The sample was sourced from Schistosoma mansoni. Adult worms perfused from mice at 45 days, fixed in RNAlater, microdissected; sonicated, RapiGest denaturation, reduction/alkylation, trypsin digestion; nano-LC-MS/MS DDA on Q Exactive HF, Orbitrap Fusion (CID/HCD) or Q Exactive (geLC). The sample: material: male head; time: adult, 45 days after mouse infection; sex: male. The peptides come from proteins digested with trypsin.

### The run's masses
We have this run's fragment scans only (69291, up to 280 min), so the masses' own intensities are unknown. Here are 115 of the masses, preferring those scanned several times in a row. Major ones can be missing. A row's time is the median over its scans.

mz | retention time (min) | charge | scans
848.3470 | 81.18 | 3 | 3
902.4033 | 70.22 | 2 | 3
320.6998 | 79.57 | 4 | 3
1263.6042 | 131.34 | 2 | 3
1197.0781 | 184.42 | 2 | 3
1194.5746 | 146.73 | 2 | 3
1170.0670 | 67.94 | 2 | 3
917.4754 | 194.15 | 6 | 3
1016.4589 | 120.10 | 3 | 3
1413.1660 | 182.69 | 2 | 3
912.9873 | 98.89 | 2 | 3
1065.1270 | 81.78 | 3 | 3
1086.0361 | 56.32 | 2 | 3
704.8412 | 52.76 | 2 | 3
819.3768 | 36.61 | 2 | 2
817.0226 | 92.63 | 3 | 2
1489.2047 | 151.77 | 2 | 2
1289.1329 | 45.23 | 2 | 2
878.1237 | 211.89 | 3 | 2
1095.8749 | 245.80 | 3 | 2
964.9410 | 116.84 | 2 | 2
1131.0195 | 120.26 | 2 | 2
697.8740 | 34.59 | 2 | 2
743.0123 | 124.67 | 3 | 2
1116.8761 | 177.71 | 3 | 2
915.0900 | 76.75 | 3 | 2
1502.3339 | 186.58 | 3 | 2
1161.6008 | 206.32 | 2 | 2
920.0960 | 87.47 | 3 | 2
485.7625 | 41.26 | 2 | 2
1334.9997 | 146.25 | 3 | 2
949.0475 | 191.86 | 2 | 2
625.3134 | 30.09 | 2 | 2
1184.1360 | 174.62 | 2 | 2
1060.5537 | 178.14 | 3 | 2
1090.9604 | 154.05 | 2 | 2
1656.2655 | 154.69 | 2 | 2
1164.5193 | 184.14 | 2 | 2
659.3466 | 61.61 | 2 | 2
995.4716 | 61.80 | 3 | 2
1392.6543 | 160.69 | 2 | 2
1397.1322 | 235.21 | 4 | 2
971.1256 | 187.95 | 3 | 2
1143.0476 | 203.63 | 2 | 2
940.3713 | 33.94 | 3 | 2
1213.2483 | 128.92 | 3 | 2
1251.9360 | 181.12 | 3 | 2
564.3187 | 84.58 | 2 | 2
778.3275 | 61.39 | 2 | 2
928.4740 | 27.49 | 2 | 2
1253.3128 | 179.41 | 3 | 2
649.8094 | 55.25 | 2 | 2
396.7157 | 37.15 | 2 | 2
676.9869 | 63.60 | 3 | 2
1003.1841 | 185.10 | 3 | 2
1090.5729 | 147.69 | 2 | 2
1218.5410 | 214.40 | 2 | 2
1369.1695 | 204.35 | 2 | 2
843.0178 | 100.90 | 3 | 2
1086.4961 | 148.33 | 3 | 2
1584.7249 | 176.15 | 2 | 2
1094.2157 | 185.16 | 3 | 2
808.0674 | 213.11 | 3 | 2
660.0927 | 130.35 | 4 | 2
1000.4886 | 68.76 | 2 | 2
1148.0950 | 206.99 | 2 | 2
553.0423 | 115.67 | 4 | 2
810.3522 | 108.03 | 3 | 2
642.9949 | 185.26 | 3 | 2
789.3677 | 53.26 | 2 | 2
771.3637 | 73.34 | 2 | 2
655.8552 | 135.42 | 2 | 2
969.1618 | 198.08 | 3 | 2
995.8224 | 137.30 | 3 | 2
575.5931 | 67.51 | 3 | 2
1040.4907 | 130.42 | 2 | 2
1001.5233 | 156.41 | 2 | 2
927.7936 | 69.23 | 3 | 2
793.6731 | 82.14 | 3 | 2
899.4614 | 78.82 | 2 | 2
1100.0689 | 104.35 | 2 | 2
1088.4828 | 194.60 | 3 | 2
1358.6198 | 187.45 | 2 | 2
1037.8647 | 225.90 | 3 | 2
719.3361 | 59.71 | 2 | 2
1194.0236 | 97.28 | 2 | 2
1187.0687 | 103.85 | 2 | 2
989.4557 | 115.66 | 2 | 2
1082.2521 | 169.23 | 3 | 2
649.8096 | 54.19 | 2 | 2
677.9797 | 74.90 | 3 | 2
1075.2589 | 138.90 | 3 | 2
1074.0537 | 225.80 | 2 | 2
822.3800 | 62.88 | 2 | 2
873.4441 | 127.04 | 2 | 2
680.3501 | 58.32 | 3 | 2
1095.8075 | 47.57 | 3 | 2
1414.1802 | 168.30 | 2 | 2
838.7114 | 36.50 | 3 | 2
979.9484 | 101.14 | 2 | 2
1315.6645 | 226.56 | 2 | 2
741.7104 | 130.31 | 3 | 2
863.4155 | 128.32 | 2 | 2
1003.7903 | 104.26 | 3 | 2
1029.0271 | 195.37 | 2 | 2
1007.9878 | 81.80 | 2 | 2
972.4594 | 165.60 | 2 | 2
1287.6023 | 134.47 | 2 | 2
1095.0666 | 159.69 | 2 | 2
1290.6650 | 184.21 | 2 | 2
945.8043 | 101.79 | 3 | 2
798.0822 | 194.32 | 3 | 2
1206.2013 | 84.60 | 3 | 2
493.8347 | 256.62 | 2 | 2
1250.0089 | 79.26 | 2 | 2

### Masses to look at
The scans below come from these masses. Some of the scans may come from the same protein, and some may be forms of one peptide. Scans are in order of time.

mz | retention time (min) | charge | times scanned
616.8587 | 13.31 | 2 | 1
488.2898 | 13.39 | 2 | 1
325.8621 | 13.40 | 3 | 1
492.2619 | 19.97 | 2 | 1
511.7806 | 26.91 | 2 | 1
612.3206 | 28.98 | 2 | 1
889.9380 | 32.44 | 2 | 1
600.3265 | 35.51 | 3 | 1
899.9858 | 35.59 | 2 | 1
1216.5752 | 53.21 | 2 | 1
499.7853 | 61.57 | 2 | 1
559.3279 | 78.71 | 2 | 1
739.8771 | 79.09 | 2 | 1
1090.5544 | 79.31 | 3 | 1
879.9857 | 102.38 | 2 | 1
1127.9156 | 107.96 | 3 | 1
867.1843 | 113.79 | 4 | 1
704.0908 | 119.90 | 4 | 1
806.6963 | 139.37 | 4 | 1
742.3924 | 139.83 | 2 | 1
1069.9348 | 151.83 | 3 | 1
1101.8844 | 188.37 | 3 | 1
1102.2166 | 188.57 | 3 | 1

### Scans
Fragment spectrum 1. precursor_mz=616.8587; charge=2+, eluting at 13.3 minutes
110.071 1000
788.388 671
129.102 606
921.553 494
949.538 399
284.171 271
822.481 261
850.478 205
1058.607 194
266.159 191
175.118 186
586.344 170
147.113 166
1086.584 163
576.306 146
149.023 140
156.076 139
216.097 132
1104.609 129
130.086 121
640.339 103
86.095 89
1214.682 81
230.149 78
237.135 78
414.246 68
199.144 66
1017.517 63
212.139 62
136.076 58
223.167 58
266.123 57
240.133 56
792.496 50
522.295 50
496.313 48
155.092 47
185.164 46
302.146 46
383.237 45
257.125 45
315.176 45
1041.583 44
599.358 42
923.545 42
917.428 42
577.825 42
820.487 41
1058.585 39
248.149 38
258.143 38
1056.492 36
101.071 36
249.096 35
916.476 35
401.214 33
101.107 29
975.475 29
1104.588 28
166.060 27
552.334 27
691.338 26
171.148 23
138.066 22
Peak identities: 147.11 [y1 +K] | 284.17 [y2 +H] | 383.24 [y3 +V] | 552.33 [y9^2] | 258.14 [b2 +EK] | 414.25 [b3 +R] | 640.34 [b5 +PE] | 850.48 [b7 +PI] | 949.54 [b8 +V] | 1086.58 [b9 +H] | 129.10 [y1-H2O] | 130.09 [y1-NH3] | 266.16 [y2-H2O] | 240.13 [b2-H2O] | 230.15 [a2] | 822.48 [a7] | 921.55 [a8] | 1058.61 [a9] | 86.10 [imm(L/I)] | 101.11 [imm(K)] | 110.07 [imm(H)]
Best match: EKRPEPIVHK
Chance of being right: 99%
Lower-ranked matches: n/a
Protein: SH3_10 domain-containing protein (A0A5K4F489)

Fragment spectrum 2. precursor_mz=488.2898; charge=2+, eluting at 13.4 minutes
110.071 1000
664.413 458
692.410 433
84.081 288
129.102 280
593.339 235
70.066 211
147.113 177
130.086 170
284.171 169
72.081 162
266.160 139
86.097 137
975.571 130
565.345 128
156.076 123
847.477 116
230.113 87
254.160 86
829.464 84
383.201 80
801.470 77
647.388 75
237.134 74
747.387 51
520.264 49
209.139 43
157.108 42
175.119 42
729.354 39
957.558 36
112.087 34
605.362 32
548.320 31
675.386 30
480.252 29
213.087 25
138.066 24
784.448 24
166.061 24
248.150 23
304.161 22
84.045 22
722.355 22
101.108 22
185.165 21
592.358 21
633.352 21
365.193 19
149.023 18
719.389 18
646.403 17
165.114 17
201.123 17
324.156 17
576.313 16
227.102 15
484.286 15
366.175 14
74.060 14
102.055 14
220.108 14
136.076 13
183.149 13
Compared with scan 1, this peptide measures about 257.14 Da lighter. Recurring here: scan 1's y1 and y2. Moved by the same mass: scan 1's b5 to 383.20 (b3 here), b7 to 593.34 (b5 here), b8 to 692.41 (b6 here), b9 to 829.46 (b7 here).
Peak identities: 147.11 [y1 +K] | 284.17 [y2 +H] | 254.16 [b2 +RP] | 383.20 [b3 +E] | 480.25 [b4 +P] | 593.34 [b5 +I] | 692.41 [b6 +V] | 829.46 [b7 +H] | 129.10 [y1-H2O] | 130.09 [y1-NH3] | 266.16 [y2-H2O] | 237.13 [b2-NH3] | 365.19 [b3-H2O] | 366.18 [b3-NH3] | 576.31 [b5-NH3] | 675.39 [b6-NH3] | 565.35 [a5] | 664.41 [a6] | 801.47 [a7] | 975.57 [p] | 227.10 [int(PE)] | 324.16 [int(PEP)] | 70.07 [imm(P)] | 72.08 [imm(V)] | 84.05 [imm(E-H2O)] | 84.08 [imm(K-NH3)] | 86.10 [imm(L/I)] | 101.11 [imm(K)] | 102.06 [imm(E)] | 110.07 [imm(H)] | 112.09 [imm(R-NH3)]
Best match: RPEPIVHK
Chance of being right: 99%
Lower-ranked matches: n/a
Protein: SH3_10 domain-containing protein (A0A5K4F489)

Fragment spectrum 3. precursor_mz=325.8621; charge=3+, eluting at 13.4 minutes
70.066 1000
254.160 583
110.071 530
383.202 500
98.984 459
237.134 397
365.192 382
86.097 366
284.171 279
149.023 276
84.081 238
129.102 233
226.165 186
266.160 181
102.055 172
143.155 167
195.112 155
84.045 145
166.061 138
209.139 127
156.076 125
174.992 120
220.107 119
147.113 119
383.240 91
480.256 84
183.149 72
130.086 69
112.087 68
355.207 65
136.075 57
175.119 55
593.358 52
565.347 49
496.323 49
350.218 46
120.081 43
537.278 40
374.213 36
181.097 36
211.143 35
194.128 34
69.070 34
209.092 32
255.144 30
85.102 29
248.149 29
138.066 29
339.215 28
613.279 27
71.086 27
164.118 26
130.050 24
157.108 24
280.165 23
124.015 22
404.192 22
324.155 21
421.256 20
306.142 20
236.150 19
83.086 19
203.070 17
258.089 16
Same neutral mass as scan 2, in a different charge state and at about the same time. Shared peaks include that scan's b2, b3, b4, y1 and y2.
Peak identities: 147.11 [y1 +K] | 284.17 [y2 +H] | 383.24 [y3 +V] | 496.32 [y4 +I] | 254.16 [b2 +RP] | 383.20 [b3 +E] | 480.26 [b4 +P] | 129.10 [y1-H2O] | 130.09 [y1-NH3] | 266.16 [y2-H2O] | 236.15 [b2-H2O] | 237.13 [b2-NH3] | 365.19 [b3-H2O] | 226.17 [a2] | 355.21 [a3] | 183.15 [int(PI-CO)] | 211.14 [int(PI)] | 306.14 [int(PEP-H2O)] | 324.16 [int(PEP)] | 350.22 [int(IVH)] | 70.07 [imm(P)] | 84.05 [imm(E-H2O)] | 84.08 [imm(K-NH3)] | 86.10 [imm(L/I)] | 102.06 [imm(E)] | 110.07 [imm(H)] | 112.09 [imm(R-NH3)]
Best match: RPEPIVHK
Chance of being right: 99%
Lower-ranked matches: n/a
Protein: SH3_10 domain-containing protein (A0A5K4F489)

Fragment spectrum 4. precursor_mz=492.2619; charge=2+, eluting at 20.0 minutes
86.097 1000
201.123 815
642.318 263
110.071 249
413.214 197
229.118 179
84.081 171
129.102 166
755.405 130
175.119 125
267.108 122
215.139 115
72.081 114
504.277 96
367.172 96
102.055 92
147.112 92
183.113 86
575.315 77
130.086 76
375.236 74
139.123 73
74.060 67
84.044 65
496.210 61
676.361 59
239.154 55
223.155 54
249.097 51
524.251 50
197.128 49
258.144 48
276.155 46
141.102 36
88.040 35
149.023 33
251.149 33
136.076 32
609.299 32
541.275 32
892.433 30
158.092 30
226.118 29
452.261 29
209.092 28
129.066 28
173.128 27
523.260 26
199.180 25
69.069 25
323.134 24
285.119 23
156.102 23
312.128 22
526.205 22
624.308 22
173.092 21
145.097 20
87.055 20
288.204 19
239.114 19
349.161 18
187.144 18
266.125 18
Peak identities: 147.11 [y1 +K] | 276.16 [y2 +E] | 413.21 [y3 +H] | 541.28 [y4 +Q] | 642.32 [y5 +T] | 755.41 [y6 +I] | 229.12 [b2 +DL] | 129.10 [y1-H2O] | 130.09 [y1-NH3] | 258.14 [y2-H2O] | 523.26 [y4-H2O] | 524.25 [y4-NH3] | 624.31 [y5-H2O] | 88.04 [a1] | 201.12 [a2] | 187.14 [int(IT-CO)] | 197.13 [int(IT-H2O)] | 215.14 [int(IT)] | 239.11 [int(HE-CO)] | 249.10 [int(HE-H2O)] | 266.13 [int(QH)] | 267.11 [int(HE)] | 349.16 [int(TQH-H2O)] | 367.17 [int(TQH)] | 74.06 [imm(T)] | 84.04 [imm(E-H2O)] | 84.08 [imm(K-NH3)] | 86.10 [imm(L/I)] | 102.06 [imm(E)] | 110.07 [imm(H)]
Best match: DLITQHEK
Chance of being right: 99%
Lower-ranked matches: n/a
Protein: SH3_10 domain-containing protein (A0A5K4F489)
Another precursor seems to contribute: LNNKDSETAESIR [z=3] - 175.12 [y1] | 288.20 [y2] | 375.24 [y3] | 504.28 [y4] | 575.32 [y5] | 676.36 [y6] | 892.43 [y8]

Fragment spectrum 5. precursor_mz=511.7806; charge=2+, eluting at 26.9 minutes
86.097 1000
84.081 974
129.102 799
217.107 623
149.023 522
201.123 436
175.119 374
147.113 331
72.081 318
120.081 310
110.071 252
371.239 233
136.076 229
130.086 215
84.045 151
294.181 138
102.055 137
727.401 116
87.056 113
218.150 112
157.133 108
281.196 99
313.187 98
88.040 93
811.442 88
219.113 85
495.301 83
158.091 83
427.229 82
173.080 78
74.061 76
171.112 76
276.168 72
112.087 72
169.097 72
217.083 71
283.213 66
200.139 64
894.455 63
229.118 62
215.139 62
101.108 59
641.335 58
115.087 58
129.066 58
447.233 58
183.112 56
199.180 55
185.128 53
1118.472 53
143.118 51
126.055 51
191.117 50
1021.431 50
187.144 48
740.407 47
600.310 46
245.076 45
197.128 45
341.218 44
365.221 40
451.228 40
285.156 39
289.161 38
Peak identities: 147.11 [y1 +K] | 218.15 [y2 +A] | 894.46 [y8] | 276.17 [b2 +KF] | 129.10 [y1-H2O] | 130.09 [y1-NH3] | 200.14 [y2-H2O] | 201.12 [y2-NH3] | 101.11 [a1] | 84.05 [imm(E-H2O)] | 84.08 [imm(K-NH3)] | 86.10 [imm(L/I)] | 102.06 [imm(E)] | 120.08 [imm(F)]
Best match: KFSAEIEAK
Chance of being right: 98%
Lower-ranked matches: n/a
Protein: EF-hand domain-containing protein (A0A5K4FB21)

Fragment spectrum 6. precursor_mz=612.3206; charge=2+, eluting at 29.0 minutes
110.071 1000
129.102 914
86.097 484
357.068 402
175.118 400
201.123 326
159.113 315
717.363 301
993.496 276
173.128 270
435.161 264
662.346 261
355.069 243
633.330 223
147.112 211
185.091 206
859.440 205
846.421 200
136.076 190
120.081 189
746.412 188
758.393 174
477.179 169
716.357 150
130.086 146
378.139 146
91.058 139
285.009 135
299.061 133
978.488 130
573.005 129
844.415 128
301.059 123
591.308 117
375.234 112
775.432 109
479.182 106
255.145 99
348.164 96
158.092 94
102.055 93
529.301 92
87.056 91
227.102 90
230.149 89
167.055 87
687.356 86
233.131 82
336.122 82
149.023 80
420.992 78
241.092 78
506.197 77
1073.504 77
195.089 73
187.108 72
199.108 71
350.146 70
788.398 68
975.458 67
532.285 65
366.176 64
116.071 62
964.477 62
Peak identities: 147.11 [y1 +K] | 591.31 [y6] | 662.35 [y7 +A] | 775.43 [y8 +L] | 336.12 [b3 +TSM(ox)] | 633.33 [b6 +LLA] | 129.10 [y1-H2O] | 130.09 [y1-NH3] | 201.12 [y2-NH3] | 86.10 [imm(L/I)]
Best match: TSM(ox)LLAGTQSAK
Chance of being right: 90%
Lower-ranked matches: n/a
Protein: SH3_10 domain-containing protein (A0A5K4F489)

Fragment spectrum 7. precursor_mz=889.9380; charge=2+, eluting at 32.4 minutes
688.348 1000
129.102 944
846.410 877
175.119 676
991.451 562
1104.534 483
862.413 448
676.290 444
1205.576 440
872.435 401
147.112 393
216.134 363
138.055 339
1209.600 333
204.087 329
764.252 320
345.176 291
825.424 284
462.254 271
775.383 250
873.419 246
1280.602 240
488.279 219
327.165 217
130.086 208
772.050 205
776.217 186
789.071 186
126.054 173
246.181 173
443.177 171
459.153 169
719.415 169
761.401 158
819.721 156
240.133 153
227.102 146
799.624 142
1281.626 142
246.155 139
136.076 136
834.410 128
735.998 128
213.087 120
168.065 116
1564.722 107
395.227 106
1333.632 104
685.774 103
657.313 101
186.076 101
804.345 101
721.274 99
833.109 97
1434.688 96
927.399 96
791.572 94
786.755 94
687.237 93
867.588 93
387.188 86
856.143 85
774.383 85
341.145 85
Peak identities: 147.11 [y1 +K] | 246.18 [y2 +V] | 462.25 [y4 +SE] | 688.35 [y6 +PE] | 775.38 [y7 +S] | 862.41 [y8 +S] | 991.45 [y9 +E] | 1104.53 [y10 +I] | 1205.58 [y11 +T] | 1333.63 [y12 +Q] | 1434.69 [y13 +T] | 846.41 [y15^2 +KE] | 216.13 [b2 +SK] | 345.18 [b3 +E] | 129.10 [y1-H2O] | 130.09 [y1-NH3] | 327.17 [b3-H2O] | 657.31 [b6-H2O] | 227.10 [int(PE)] | 443.18 [int(PESE)]
Best match: SKETQTIESSPESEVK
Chance of being right: 99%
Lower-ranked matches: n/a
Protein: SH3_10 domain-containing protein (A0A5K4F489)

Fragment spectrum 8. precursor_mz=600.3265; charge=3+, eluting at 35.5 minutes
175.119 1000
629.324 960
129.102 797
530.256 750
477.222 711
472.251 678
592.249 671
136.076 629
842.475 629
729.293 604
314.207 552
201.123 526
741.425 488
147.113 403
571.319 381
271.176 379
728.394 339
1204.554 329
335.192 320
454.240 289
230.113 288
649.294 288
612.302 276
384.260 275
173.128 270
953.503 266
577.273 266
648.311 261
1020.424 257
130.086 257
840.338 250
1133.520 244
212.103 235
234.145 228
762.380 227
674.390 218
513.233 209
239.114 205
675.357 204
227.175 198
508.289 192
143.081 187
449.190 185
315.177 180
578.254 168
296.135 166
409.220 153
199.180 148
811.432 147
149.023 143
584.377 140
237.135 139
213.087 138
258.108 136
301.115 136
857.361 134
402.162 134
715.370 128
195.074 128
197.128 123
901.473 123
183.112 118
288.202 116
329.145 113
Peak identities: 147.11 [y1 +K] | 234.15 [y2 +S] | 335.19 [y3 +T] | 472.25 [y4 +H] | 571.32 [y5 +V] | 741.43 [y7 +GI] | 842.48 [y8 +T] | 530.26 [b5] | 629.32 [b6 +V] | 728.39 [b7 +V] | 129.10 [y1-H2O] | 130.09 [y1-NH3] | 454.24 [y4-H2O] | 953.50 [y9-NH3] | 513.23 [b5-NH3] | 612.30 [b6-NH3] | 811.43 [b8-H2O] | 301.12 [int(AND)] | 329.15 [int(NDV)] | 402.16 [int(TAND)]
Best match: KTANDVVTQTGIVHTSK
Chance of being right: 99%
Lower-ranked matches: n/a
Protein: SH3_10 domain-containing protein (A0A5K4F489)

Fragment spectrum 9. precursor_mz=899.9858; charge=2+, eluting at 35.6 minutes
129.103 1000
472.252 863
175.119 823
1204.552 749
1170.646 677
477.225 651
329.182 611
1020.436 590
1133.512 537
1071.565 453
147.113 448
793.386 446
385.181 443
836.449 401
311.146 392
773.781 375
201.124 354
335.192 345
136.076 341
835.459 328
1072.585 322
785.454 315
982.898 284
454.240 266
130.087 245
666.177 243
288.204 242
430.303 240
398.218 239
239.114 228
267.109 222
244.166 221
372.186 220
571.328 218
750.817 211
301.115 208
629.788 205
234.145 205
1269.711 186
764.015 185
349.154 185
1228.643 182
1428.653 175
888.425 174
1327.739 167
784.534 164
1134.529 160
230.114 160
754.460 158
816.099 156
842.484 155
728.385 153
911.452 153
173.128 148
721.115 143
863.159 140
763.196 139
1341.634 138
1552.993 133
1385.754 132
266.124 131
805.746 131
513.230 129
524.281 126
Same neutral mass as scan 8, in a different charge state and at about the same time. The peaks in common include that scan's b7, y1, y2, y3, y4, y5 and y8.
Peak identities: 147.11 [y1 +K] | 234.15 [y2 +S] | 335.19 [y3 +T] | 472.25 [y4 +H] | 571.33 [y5 +V] | 842.48 [y8 +TGI] | 1071.57 [y10 +TQ] | 1170.65 [y11 +V] | 1269.71 [y12 +V] | 728.39 [b7] | 1228.64 [b12] | 1327.74 [b13 +V] | 129.10 [y1-H2O] | 130.09 [y1-NH3] | 454.24 [y4-H2O] | 513.23 [b5-NH3] | 301.12 [int(AND)] | 329.18 [int(VTQ)]
Best match: KTANDVVTQTGIVHTSK
Chance of being right: 99%
Lower-ranked matches: n/a
Protein: SH3_10 domain-containing protein (A0A5K4F489)

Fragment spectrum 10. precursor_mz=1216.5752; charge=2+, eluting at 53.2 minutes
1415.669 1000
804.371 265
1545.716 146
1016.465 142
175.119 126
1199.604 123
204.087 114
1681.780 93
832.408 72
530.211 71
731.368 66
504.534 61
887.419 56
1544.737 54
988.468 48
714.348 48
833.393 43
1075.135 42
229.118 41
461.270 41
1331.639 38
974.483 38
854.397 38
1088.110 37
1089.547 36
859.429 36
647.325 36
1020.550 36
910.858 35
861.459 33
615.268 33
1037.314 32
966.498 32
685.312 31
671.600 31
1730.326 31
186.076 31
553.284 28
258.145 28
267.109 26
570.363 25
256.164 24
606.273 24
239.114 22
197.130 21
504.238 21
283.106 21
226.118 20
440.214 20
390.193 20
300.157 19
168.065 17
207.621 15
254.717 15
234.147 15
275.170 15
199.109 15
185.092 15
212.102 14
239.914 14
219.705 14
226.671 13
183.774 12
Peak identities: 175.12 [y1 +R] | 731.37 [y6] | 832.41 [y7 +T] | 1415.67 [y12] | 1544.74 [y13 +E] | 1681.78 [y14 +H] | 256.16 [b3 +GVV] | 887.42 [b8] | 1016.47 [b9 +E] | 714.35 [y6-NH3] | 859.43 [a8] | 988.47 [a9] | 199.11 [int(TP)] | 226.12 [int(PQ)] | 229.12 [int(VE)] | 239.11 [int(HE-CO)] | 267.11 [int(HE)] | 300.16 [int(TPT)] | 685.31 [int(PQTQET)]
Best match: GVVETTYHEPQTQETPTQTER isolated at M+1
Chance of being right: 90%
Lower-ranked matches: n/a
Protein: SH3_10 domain-containing protein (A0A5K4F489)

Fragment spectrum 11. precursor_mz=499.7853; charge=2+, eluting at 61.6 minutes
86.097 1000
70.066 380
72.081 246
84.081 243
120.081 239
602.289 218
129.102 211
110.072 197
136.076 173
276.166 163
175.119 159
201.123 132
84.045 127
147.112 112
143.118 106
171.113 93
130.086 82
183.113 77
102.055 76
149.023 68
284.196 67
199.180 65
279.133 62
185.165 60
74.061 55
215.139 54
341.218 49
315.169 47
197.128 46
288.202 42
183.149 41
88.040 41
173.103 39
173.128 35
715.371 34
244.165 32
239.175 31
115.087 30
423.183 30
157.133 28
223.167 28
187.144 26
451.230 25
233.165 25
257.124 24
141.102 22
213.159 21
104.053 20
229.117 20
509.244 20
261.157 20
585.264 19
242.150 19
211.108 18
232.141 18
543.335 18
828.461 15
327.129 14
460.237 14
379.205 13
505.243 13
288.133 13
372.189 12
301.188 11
Peak identities: 175.12 [y1 +R] | 276.17 [y2 +T] | 602.29 [y5 +PND] | 715.37 [y6 +L] | 828.46 [y7 +L] | 171.11 [b2 +GL] | 284.20 [b3 +L] | 585.26 [y5-NH3] | 143.12 [a2] | 327.13 [int(PND)] | 70.07 [imm(P)] | 74.06 [imm(T)] | 86.10 [imm(L/I)] | 88.04 [imm(D)]
Best match: GLLLPNDTR
Chance of being right: 99%
Lower-ranked matches: n/a
Protein: SH3_10 domain-containing protein (A0A5K4F489)

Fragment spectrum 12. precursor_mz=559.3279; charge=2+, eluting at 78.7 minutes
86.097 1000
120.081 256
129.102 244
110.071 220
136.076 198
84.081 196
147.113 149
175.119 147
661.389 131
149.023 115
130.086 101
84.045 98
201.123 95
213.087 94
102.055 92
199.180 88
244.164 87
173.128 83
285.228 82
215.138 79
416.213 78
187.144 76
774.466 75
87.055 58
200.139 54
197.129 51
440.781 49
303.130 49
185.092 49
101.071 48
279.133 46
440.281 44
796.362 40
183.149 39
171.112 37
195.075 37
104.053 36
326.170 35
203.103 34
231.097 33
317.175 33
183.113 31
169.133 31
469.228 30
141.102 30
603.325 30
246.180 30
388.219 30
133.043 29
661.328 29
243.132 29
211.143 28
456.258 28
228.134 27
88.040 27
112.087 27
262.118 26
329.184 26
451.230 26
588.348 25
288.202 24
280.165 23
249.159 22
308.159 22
Peak identities: 147.11 [y1 +K] | 246.18 [y2 +V] | 661.39 [y6] | 774.47 [y7 +I] | 231.10 [b2 +ET] | 129.10 [y1-H2O] | 130.09 [y1-NH3] | 213.09 [b2-H2O] | 326.17 [b3-H2O] | 102.06 [a1] | 203.10 [a2] | 303.13 [int(STN)] | 416.21 [int(ISTN)] | 84.05 [imm(E-H2O)] | 84.08 [imm(K-NH3)] | 86.10 [imm(L/I)] | 87.06 [imm(N)]
Best match: ETLISTNLVK
Chance of being right: 99%
Lower-ranked matches: n/a
Protein: SH3_10 domain-containing protein (A0A5K4F489)

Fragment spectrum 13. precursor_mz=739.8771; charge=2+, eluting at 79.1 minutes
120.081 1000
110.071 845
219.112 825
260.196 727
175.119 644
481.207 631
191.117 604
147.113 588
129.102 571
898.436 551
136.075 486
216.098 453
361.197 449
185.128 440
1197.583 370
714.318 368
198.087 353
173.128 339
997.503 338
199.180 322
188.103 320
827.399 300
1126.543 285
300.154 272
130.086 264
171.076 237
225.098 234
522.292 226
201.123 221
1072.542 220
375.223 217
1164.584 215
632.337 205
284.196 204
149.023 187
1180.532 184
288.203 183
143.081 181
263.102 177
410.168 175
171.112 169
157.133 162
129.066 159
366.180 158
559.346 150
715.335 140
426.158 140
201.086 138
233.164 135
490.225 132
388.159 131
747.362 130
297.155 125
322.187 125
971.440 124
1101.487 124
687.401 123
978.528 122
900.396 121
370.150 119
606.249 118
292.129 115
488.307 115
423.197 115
Peak identities: 147.11 [y1 +K] | 260.20 [y2 +I] | 488.31 [y4 +DL] | 559.35 [y5 +A] | 687.40 [y6 +Q] | 978.53 [y8 +YQ] | 1164.58 [y10 +DA] | 632.34 [y11^2 +V] | 216.10 [b2 +NT] | 129.10 [y1-H2O] | 130.09 [y1-NH3] | 198.09 [b2-H2O] | 297.16 [b3-H2O] | 188.10 [a2] | 300.15 [int(ADL)] | 136.08 [imm(Y)]
Best match: NTVDAYQQADLIK
Chance of being right: 98%
Lower-ranked matches: n/a
Protein: SH3_10 domain-containing protein (A0A5K4F489)

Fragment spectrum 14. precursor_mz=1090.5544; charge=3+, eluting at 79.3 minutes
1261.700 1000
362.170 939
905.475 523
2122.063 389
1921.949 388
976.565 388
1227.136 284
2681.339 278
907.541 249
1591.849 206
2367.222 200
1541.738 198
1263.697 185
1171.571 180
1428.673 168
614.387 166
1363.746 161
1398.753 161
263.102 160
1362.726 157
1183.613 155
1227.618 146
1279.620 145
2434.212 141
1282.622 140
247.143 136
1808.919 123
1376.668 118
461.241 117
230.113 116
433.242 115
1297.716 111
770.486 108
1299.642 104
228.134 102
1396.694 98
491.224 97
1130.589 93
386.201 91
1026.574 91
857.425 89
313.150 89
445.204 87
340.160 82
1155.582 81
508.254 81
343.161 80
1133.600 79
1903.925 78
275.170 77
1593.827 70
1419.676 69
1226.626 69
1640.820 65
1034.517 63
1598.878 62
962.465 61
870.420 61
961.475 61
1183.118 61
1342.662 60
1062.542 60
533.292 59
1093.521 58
Peak identities: 614.39 [y6] | 770.49 [y7 +R] | 907.54 [y8 +H] | 1261.70 [y11 +PQE] | 1362.73 [y12 +T] | 1591.85 [y14 +TQ] | 1921.95 [y17 +NSE] | 961.48 [y17^2] | 2122.06 [y19 +TV] | 1183.12 [y22^2 +GSV] | 1226.63 [y23^2 +S] | 2681.34 [y25 +TQ] | 247.14 [b2 +VF] | 362.17 [b3 +D] | 461.24 [b4 +V] | 962.47 [b9] | 1903.93 [y17-H2O] | 2434.21 [y23-H2O] | 1396.69 [y26-NH3^2] | 433.24 [a4] | 228.13 [int(VQ)] | 230.11 [int(QT)] | 263.10 [int(FD)] | 343.16 [int(DVQ)] | 445.20 [int(QTQS)] | 1183.61 [y22^2+i]
Best match: VFDVQTQSGSVTVNSETQTPQEHRPVVATK
Chance of being right: 99%
Lower-ranked matches: n/a
Protein: SH3_10 domain-containing protein (A0A5K4F489)

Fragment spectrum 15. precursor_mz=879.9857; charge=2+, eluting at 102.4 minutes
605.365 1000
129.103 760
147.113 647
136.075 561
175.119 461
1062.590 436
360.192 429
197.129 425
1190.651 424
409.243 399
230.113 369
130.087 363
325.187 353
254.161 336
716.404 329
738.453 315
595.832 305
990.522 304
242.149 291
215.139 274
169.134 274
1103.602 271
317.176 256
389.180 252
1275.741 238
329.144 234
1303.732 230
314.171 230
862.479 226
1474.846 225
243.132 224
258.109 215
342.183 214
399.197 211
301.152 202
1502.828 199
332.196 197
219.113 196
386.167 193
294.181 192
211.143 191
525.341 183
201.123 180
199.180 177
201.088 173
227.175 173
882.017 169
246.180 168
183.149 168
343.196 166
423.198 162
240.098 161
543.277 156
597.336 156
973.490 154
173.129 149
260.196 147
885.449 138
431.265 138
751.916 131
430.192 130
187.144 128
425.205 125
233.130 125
Peak identities: 147.11 [y1 +K] | 246.18 [y2 +V] | 409.24 [y3 +Y] | 605.37 [y5 +PV] | 990.52 [y8 +QEQ] | 1103.60 [y9 +I] | 215.14 [b2 +IT] | 343.20 [b3 +Q] | 543.28 [b5 +AE] | 129.10 [y1-H2O] | 130.09 [y1-NH3] | 716.40 [y6-NH3] | 973.49 [y8-NH3] | 197.13 [b2-H2O] | 325.19 [b3-H2O] | 187.14 [a2] | 301.15 [int(TQA)] | 314.17 [int(AEL)] | 329.14 [int(QAE)] | 360.19 [int(PVY)] | 386.17 [int(QEQ)] | 430.19 [int(TQAE)] | 136.08 [imm(Y)]
Best match: ITQAELIQEQPVYVK
Chance of being right: 99%
Lower-ranked matches: n/a
Protein: SH3_10 domain-containing protein (A0A5K4F489)

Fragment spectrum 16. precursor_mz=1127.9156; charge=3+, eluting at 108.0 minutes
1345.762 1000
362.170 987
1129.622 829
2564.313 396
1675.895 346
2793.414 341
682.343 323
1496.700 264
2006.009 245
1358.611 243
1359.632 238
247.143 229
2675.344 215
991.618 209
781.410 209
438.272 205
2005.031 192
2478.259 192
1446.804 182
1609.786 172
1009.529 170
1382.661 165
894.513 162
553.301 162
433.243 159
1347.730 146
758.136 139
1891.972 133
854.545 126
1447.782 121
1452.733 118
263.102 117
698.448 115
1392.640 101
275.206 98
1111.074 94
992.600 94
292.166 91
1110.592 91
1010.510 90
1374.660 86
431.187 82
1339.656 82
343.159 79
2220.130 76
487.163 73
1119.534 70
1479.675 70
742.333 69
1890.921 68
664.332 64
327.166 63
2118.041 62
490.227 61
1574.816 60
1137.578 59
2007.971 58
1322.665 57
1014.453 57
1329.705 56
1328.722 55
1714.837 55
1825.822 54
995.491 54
Peak identities: 698.45 [y6] | 854.55 [y7 +R] | 991.62 [y8 +H] | 1345.76 [y11 +PQE] | 1446.80 [y12 +T] | 1675.90 [y14 +TQ] | 1891.97 [y16 +SE] | 2006.01 [y17 +N] | 2220.13 [y19 +TI] | 1110.59 [y19^2] | 2564.31 [y23] | 2793.41 [y25 +TQ] | 247.14 [b2 +VF] | 362.17 [b3 +D] | 1328.72 [y11-NH3] | 2675.34 [y24-NH3] | 1452.73 [y26-NH3^2] | 1382.66 [b25-NH3^2] | 1609.79 [b29-NH3^2] | 263.10 [int(FD)] | 327.17 [int(QTP)] | 343.16 [int(DVQ)] | 490.23 [int(FDVQ)]
Best match: VFDVQTQSGTVTINSETQTPQEHRPIIEVK
Chance of being right: 90%
Lower-ranked matches: n/a
Protein: SH3_10 domain-containing protein (A0A5K4F489)

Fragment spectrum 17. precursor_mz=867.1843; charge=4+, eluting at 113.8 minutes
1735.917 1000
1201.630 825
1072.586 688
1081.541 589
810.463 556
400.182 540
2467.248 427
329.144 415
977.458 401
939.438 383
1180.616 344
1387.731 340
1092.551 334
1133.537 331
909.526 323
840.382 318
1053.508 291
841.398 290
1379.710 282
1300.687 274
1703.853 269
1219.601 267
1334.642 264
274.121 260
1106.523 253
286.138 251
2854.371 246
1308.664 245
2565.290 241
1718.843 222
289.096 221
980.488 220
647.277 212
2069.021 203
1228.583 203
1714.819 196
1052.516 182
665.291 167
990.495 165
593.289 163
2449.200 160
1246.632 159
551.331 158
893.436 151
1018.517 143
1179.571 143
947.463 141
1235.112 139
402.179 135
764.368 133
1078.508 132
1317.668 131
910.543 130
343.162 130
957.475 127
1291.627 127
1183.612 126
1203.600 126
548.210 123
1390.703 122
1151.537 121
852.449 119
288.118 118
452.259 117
Peak identities: 452.26 [y4] | 810.46 [y7 +TTR] | 909.53 [y8 +V] | 1072.59 [y9 +Y] | 1201.63 [y10 +E] | 1300.69 [y11 +V] | 1387.73 [y12 +S] | 1703.85 [y15 +STQ] | 852.45 [y15^2] | 2069.02 [y18 +HEV] | 2467.25 [y22] | 2854.37 [y25 +C(cam)QV] | 400.18 [b4] | 1183.61 [y10-H2O] | 957.48 [y17-H2O^2] | 2449.20 [y22-H2O] | 329.14 [int(VND)] | 402.18 [int(IC(cam)Q)]
Best match: AVNDVIC(cam)QVGQVNHEVSTQSVEYVTTRPAHK
Chance of being right: 90%
Lower-ranked matches: n/a
Protein: SH3_10 domain-containing protein (A0A5K4F489)

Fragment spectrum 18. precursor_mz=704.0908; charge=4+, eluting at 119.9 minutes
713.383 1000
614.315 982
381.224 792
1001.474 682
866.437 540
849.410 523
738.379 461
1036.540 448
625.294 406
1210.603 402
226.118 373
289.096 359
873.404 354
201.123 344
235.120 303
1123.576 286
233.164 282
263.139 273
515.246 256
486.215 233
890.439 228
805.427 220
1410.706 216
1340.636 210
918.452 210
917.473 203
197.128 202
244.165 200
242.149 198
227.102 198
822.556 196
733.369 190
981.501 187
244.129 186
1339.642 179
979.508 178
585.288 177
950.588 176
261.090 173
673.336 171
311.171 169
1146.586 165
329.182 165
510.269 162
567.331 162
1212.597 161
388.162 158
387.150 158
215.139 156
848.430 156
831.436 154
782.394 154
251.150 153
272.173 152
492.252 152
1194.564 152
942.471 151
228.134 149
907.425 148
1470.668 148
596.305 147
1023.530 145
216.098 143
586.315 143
Peak identities: 381.22 [y3 +PHK] | 510.27 [y4 +E] | 625.29 [y5 +D] | 738.38 [y6 +I] | 866.44 [y7 +Q] | 1036.54 [y9 +GI] | 1123.58 [y10 +S] | 1210.60 [y11 +S] | 1339.64 [y12 +E] | 515.25 [b5] | 614.32 [b6 +V] | 713.38 [b7 +V] | 873.40 [b8 +C(cam)] | 1001.47 [b9 +Q] | 492.25 [y4-H2O] | 848.43 [y7-H2O] | 849.41 [y7-NH3] | 596.31 [b6-H2O] | 586.32 [a6] | 226.12 [int(VGS-H2O)] | 227.10 [int(EP)] | 228.13 [int(QV)] | 235.12 [int(PH)] | 242.15 [int(IQ)] | 244.13 [int(VGS)] | 261.09 [int(ME)] | 289.10 [int(C(cam)Q)] | 387.15 [int(PSSD)] | 388.16 [int(VC(cam)Q)] | 585.29 [int(PSSDVV)] | 1340.64 [y12+i]
Best match: KPSSDVVC(cam)QVGSVMESSGIQIDEPHK
Chance of being right: 99%
Lower-ranked matches: n/a
Protein: SH3_10 domain-containing protein (A0A5K4F489)

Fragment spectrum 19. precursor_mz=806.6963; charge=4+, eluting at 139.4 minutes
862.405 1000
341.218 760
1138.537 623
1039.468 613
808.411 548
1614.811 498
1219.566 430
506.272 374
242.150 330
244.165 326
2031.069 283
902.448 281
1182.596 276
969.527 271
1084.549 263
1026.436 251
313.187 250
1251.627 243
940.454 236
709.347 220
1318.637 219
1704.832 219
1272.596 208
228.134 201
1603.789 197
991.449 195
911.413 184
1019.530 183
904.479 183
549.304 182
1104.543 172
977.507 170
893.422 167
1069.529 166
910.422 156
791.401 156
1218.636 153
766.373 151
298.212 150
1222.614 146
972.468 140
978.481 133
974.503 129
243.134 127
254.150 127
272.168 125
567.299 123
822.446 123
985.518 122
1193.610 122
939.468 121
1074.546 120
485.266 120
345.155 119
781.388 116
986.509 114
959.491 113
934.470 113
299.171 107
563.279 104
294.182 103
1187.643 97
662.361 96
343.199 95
Peak identities: 244.17 [y2 +PK] | 341.22 [y3 +P] | 242.15 [b2 +LQ] | 313.19 [b3 +A]
Best match: LQAIVQPPTINTETQTM(ox)VERPPPVILPPK
Chance of being right: 60%
Lower-ranked matches: another sequence or form (confidence 40%)
Protein: SH3_10 domain-containing protein (A0A5K4F489), if the peptide is right

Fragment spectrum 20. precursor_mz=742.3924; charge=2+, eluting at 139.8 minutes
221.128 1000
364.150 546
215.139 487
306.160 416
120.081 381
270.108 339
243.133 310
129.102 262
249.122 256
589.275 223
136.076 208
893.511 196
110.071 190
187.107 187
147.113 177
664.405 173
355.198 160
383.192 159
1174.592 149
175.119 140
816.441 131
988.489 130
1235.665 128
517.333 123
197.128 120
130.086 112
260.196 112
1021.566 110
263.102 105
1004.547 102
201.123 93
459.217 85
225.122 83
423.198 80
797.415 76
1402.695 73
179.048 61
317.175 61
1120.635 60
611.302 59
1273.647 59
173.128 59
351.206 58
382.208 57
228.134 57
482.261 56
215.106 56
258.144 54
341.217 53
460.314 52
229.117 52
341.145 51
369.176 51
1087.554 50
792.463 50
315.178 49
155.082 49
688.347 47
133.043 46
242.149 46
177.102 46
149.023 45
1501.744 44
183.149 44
Peak identities: 147.11 [y1 +K] | 260.20 [y2 +L] | 460.31 [y4 +SI] | 517.33 [y5 +G] | 664.41 [y6 +F] | 792.46 [y7 +Q] | 893.51 [y8 +T] | 1021.57 [y9 +Q] | 1120.64 [y10 +V] | 1235.67 [y11 +D] | 249.12 [b2 +TF] | 364.15 [b3 +D] | 129.10 [y1-H2O] | 130.09 [y1-NH3] | 1004.55 [y9-NH3] | 221.13 [a2] | 258.14 [int(GSI)] | 120.08 [imm(F)]
Best match: TFDVQTQFGSILK
Chance of being right: 99%
Lower-ranked matches: n/a
Protein: SH3_10 domain-containing protein (A0A5K4F489)

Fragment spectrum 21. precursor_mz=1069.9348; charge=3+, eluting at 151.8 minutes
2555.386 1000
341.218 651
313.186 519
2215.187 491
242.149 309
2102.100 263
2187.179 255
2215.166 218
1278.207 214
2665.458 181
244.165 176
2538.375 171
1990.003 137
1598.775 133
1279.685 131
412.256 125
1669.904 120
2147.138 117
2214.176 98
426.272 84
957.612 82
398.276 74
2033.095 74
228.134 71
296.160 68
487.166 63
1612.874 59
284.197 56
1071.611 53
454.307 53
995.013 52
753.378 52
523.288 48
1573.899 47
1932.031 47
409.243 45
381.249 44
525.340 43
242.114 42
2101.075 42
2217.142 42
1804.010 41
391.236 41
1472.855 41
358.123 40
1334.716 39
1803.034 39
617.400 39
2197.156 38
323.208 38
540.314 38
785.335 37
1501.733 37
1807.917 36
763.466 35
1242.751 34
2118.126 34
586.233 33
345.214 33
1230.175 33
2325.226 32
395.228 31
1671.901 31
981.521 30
Peak identities: 244.17 [y2 +PK] | 341.22 [y3 +P] | 454.31 [y4 +L] | 284.20 [y5^2 +I] | 957.61 [y9] | 1242.75 [y11 +ER] | 1472.86 [y13 +MV] | 1573.90 [y14 +T] | 1803.03 [y16 +TQ] | 1932.03 [y17 +E] | 2033.10 [y18 +T] | 2147.14 [y19 +N] | 2555.39 [y23] | 1278.21 [y23^2] | 242.15 [b2 +LQ] | 313.19 [b3 +A] | 426.27 [b4 +I] | 525.34 [b5 +V] | 323.21 [y3-H2O] | 2538.38 [y23-NH3] | 2665.46 [y24-H2O] | 296.16 [b3-NH3] | 409.24 [b4-NH3] | 398.28 [a4] | 228.13 [int(VQ)] | 391.24 [int(PPPV)] | 412.26 [int(QAIV)] | 523.29 [int(PPTIN)] | 617.40 [int(PPPVIL)]
Best match: LQAIVQPPTINTETQTMVERPPPVILPPK
Chance of being right: 99%
Lower-ranked matches: n/a
Protein: SH3_10 domain-containing protein (A0A5K4F489)

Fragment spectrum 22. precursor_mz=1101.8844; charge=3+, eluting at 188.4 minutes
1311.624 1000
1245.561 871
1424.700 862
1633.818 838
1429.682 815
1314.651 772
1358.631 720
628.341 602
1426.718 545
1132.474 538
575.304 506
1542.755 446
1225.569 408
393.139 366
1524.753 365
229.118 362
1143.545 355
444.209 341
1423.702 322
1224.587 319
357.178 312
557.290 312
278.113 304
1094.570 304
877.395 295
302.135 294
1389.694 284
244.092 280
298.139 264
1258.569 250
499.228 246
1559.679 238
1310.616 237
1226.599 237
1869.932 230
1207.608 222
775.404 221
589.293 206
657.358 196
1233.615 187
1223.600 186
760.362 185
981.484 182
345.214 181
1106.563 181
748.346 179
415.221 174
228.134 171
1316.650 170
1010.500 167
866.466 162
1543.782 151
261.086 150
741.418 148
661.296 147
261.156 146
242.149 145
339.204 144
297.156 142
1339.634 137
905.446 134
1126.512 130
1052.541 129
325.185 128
Peak identities: 575.30 [y5] | 866.47 [y7 +YK] | 981.48 [y8 +D] | 1094.57 [y9 +L] | 1869.93 [y16] | 278.11 [b2 +NY] | 393.14 [b3 +D] | 557.29 [y5-H2O] | 261.09 [b2-NH3]
Best match: NYDVQTQSGTINISQAFQTLLDYKPTTEK
Chance of being right: 90%
Lower-ranked matches: n/a
Protein: SH3_10 domain-containing protein (A0A5K4F489)

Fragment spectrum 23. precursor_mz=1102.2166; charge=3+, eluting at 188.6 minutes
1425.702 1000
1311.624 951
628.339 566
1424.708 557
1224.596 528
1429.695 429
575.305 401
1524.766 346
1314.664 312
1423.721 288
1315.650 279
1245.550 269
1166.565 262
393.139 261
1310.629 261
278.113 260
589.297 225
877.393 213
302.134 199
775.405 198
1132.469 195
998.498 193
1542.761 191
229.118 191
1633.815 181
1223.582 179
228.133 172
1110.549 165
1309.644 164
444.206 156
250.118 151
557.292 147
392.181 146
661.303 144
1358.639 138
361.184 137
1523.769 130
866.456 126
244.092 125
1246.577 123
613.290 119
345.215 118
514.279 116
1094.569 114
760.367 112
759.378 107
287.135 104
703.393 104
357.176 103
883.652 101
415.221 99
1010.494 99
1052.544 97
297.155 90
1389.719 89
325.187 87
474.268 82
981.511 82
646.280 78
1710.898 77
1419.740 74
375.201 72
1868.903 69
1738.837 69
Peak identities: 575.31 [y5] | 703.39 [y6 +K] | 866.46 [y7 +Y] | 1094.57 [y9 +LD] | 278.11 [b2 +NY] | 393.14 [b3 +D] | 557.29 [y5-H2O] | 1419.74 [y12-NH3] | 250.12 [a2]
Best match: NYDVQTQSGTINISQAFQTLLDYKPTTEK isolated at M+1
Chance of being right: 50%
Lower-ranked matches: another sequence or form (confidence 50%)
Protein: SH3_10 domain-containing protein (A0A5K4F489), if the peptide is right

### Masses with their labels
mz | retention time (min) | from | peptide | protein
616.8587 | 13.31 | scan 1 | EKRPEPIVHK | SH3_10 domain-containing protein (A0A5K4F489)
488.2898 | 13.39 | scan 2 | RPEPIVHK | SH3_10 domain-containing protein (A0A5K4F489)
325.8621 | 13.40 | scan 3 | RPEPIVHK | SH3_10 domain-containing protein (A0A5K4F489)
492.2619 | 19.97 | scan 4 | DLITQHEK | SH3_10 domain-containing protein (A0A5K4F489)
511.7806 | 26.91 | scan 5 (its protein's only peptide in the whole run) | KFSAEIEAK | EF-hand domain-containing protein (A0A5K4FB21) (rests on one peptide)
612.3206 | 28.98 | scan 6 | TSM(ox)LLAGTQSAK | SH3_10 domain-containing protein (A0A5K4F489)
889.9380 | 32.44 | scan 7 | SKETQTIESSPESEVK | SH3_10 domain-containing protein (A0A5K4F489)
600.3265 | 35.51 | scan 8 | KTANDVVTQTGIVHTSK | SH3_10 domain-containing protein (A0A5K4F489)
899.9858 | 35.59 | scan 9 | KTANDVVTQTGIVHTSK | SH3_10 domain-containing protein (A0A5K4F489)
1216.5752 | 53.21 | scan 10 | GVVETTYHEPQTQETPTQTER isolated at M+1 | SH3_10 domain-containing protein (A0A5K4F489)
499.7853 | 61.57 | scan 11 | GLLLPNDTR | SH3_10 domain-containing protein (A0A5K4F489)
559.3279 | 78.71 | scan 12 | ETLISTNLVK | SH3_10 domain-containing protein (A0A5K4F489)
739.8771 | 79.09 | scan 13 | NTVDAYQQADLIK | SH3_10 domain-containing protein (A0A5K4F489)
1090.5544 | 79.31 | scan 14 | VFDVQTQSGSVTVNSETQTPQEHRPVVATK | SH3_10 domain-containing protein (A0A5K4F489)
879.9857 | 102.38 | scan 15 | ITQAELIQEQPVYVK | SH3_10 domain-containing protein (A0A5K4F489)
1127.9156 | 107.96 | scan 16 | VFDVQTQSGTVTINSETQTPQEHRPIIEVK | SH3_10 domain-containing protein (A0A5K4F489)
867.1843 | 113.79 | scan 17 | AVNDVIC(cam)QVGQVNHEVSTQSVEYVTTRPAHK | SH3_10 domain-containing protein (A0A5K4F489)
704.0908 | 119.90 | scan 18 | KPSSDVVC(cam)QVGSVMESSGIQIDEPHK | SH3_10 domain-containing protein (A0A5K4F489)
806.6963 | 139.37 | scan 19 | LQAIVQPPTINTETQTM(ox)VERPPPVILPPK (uncertain) | SH3_10 domain-containing protein (A0A5K4F489), if the peptide is right
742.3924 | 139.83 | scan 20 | TFDVQTQFGSILK | SH3_10 domain-containing protein (A0A5K4F489)
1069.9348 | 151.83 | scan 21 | LQAIVQPPTINTETQTMVERPPPVILPPK | SH3_10 domain-containing protein (A0A5K4F489)
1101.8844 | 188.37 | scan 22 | NYDVQTQSGTINISQAFQTLLDYKPTTEK | SH3_10 domain-containing protein (A0A5K4F489)
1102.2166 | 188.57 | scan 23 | NYDVQTQSGTINISQAFQTLLDYKPTTEK isolated at M+1 (uncertain) | SH3_10 domain-containing protein (A0A5K4F489), if the peptide is right

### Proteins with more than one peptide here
- Scans 1, 2, 3, 4, 6, 7, 8, 9, 10, 11, 12, 13, 14, 15, 16, 17, 18, 20, 21 and 22: 18 peptides of SH3_10 domain-containing protein (A0A5K4F489). These scans cover residues 358-366, 883-899, 928-940, 945-982, 1006-1036, 1066-1080, 1561-1570, 1600-1615, 1629-1657, 1669-1689, 1705-1717, 1752-1810 and 1965-2010 of its 2426 residues. Scans 19 and 23 may belong here too.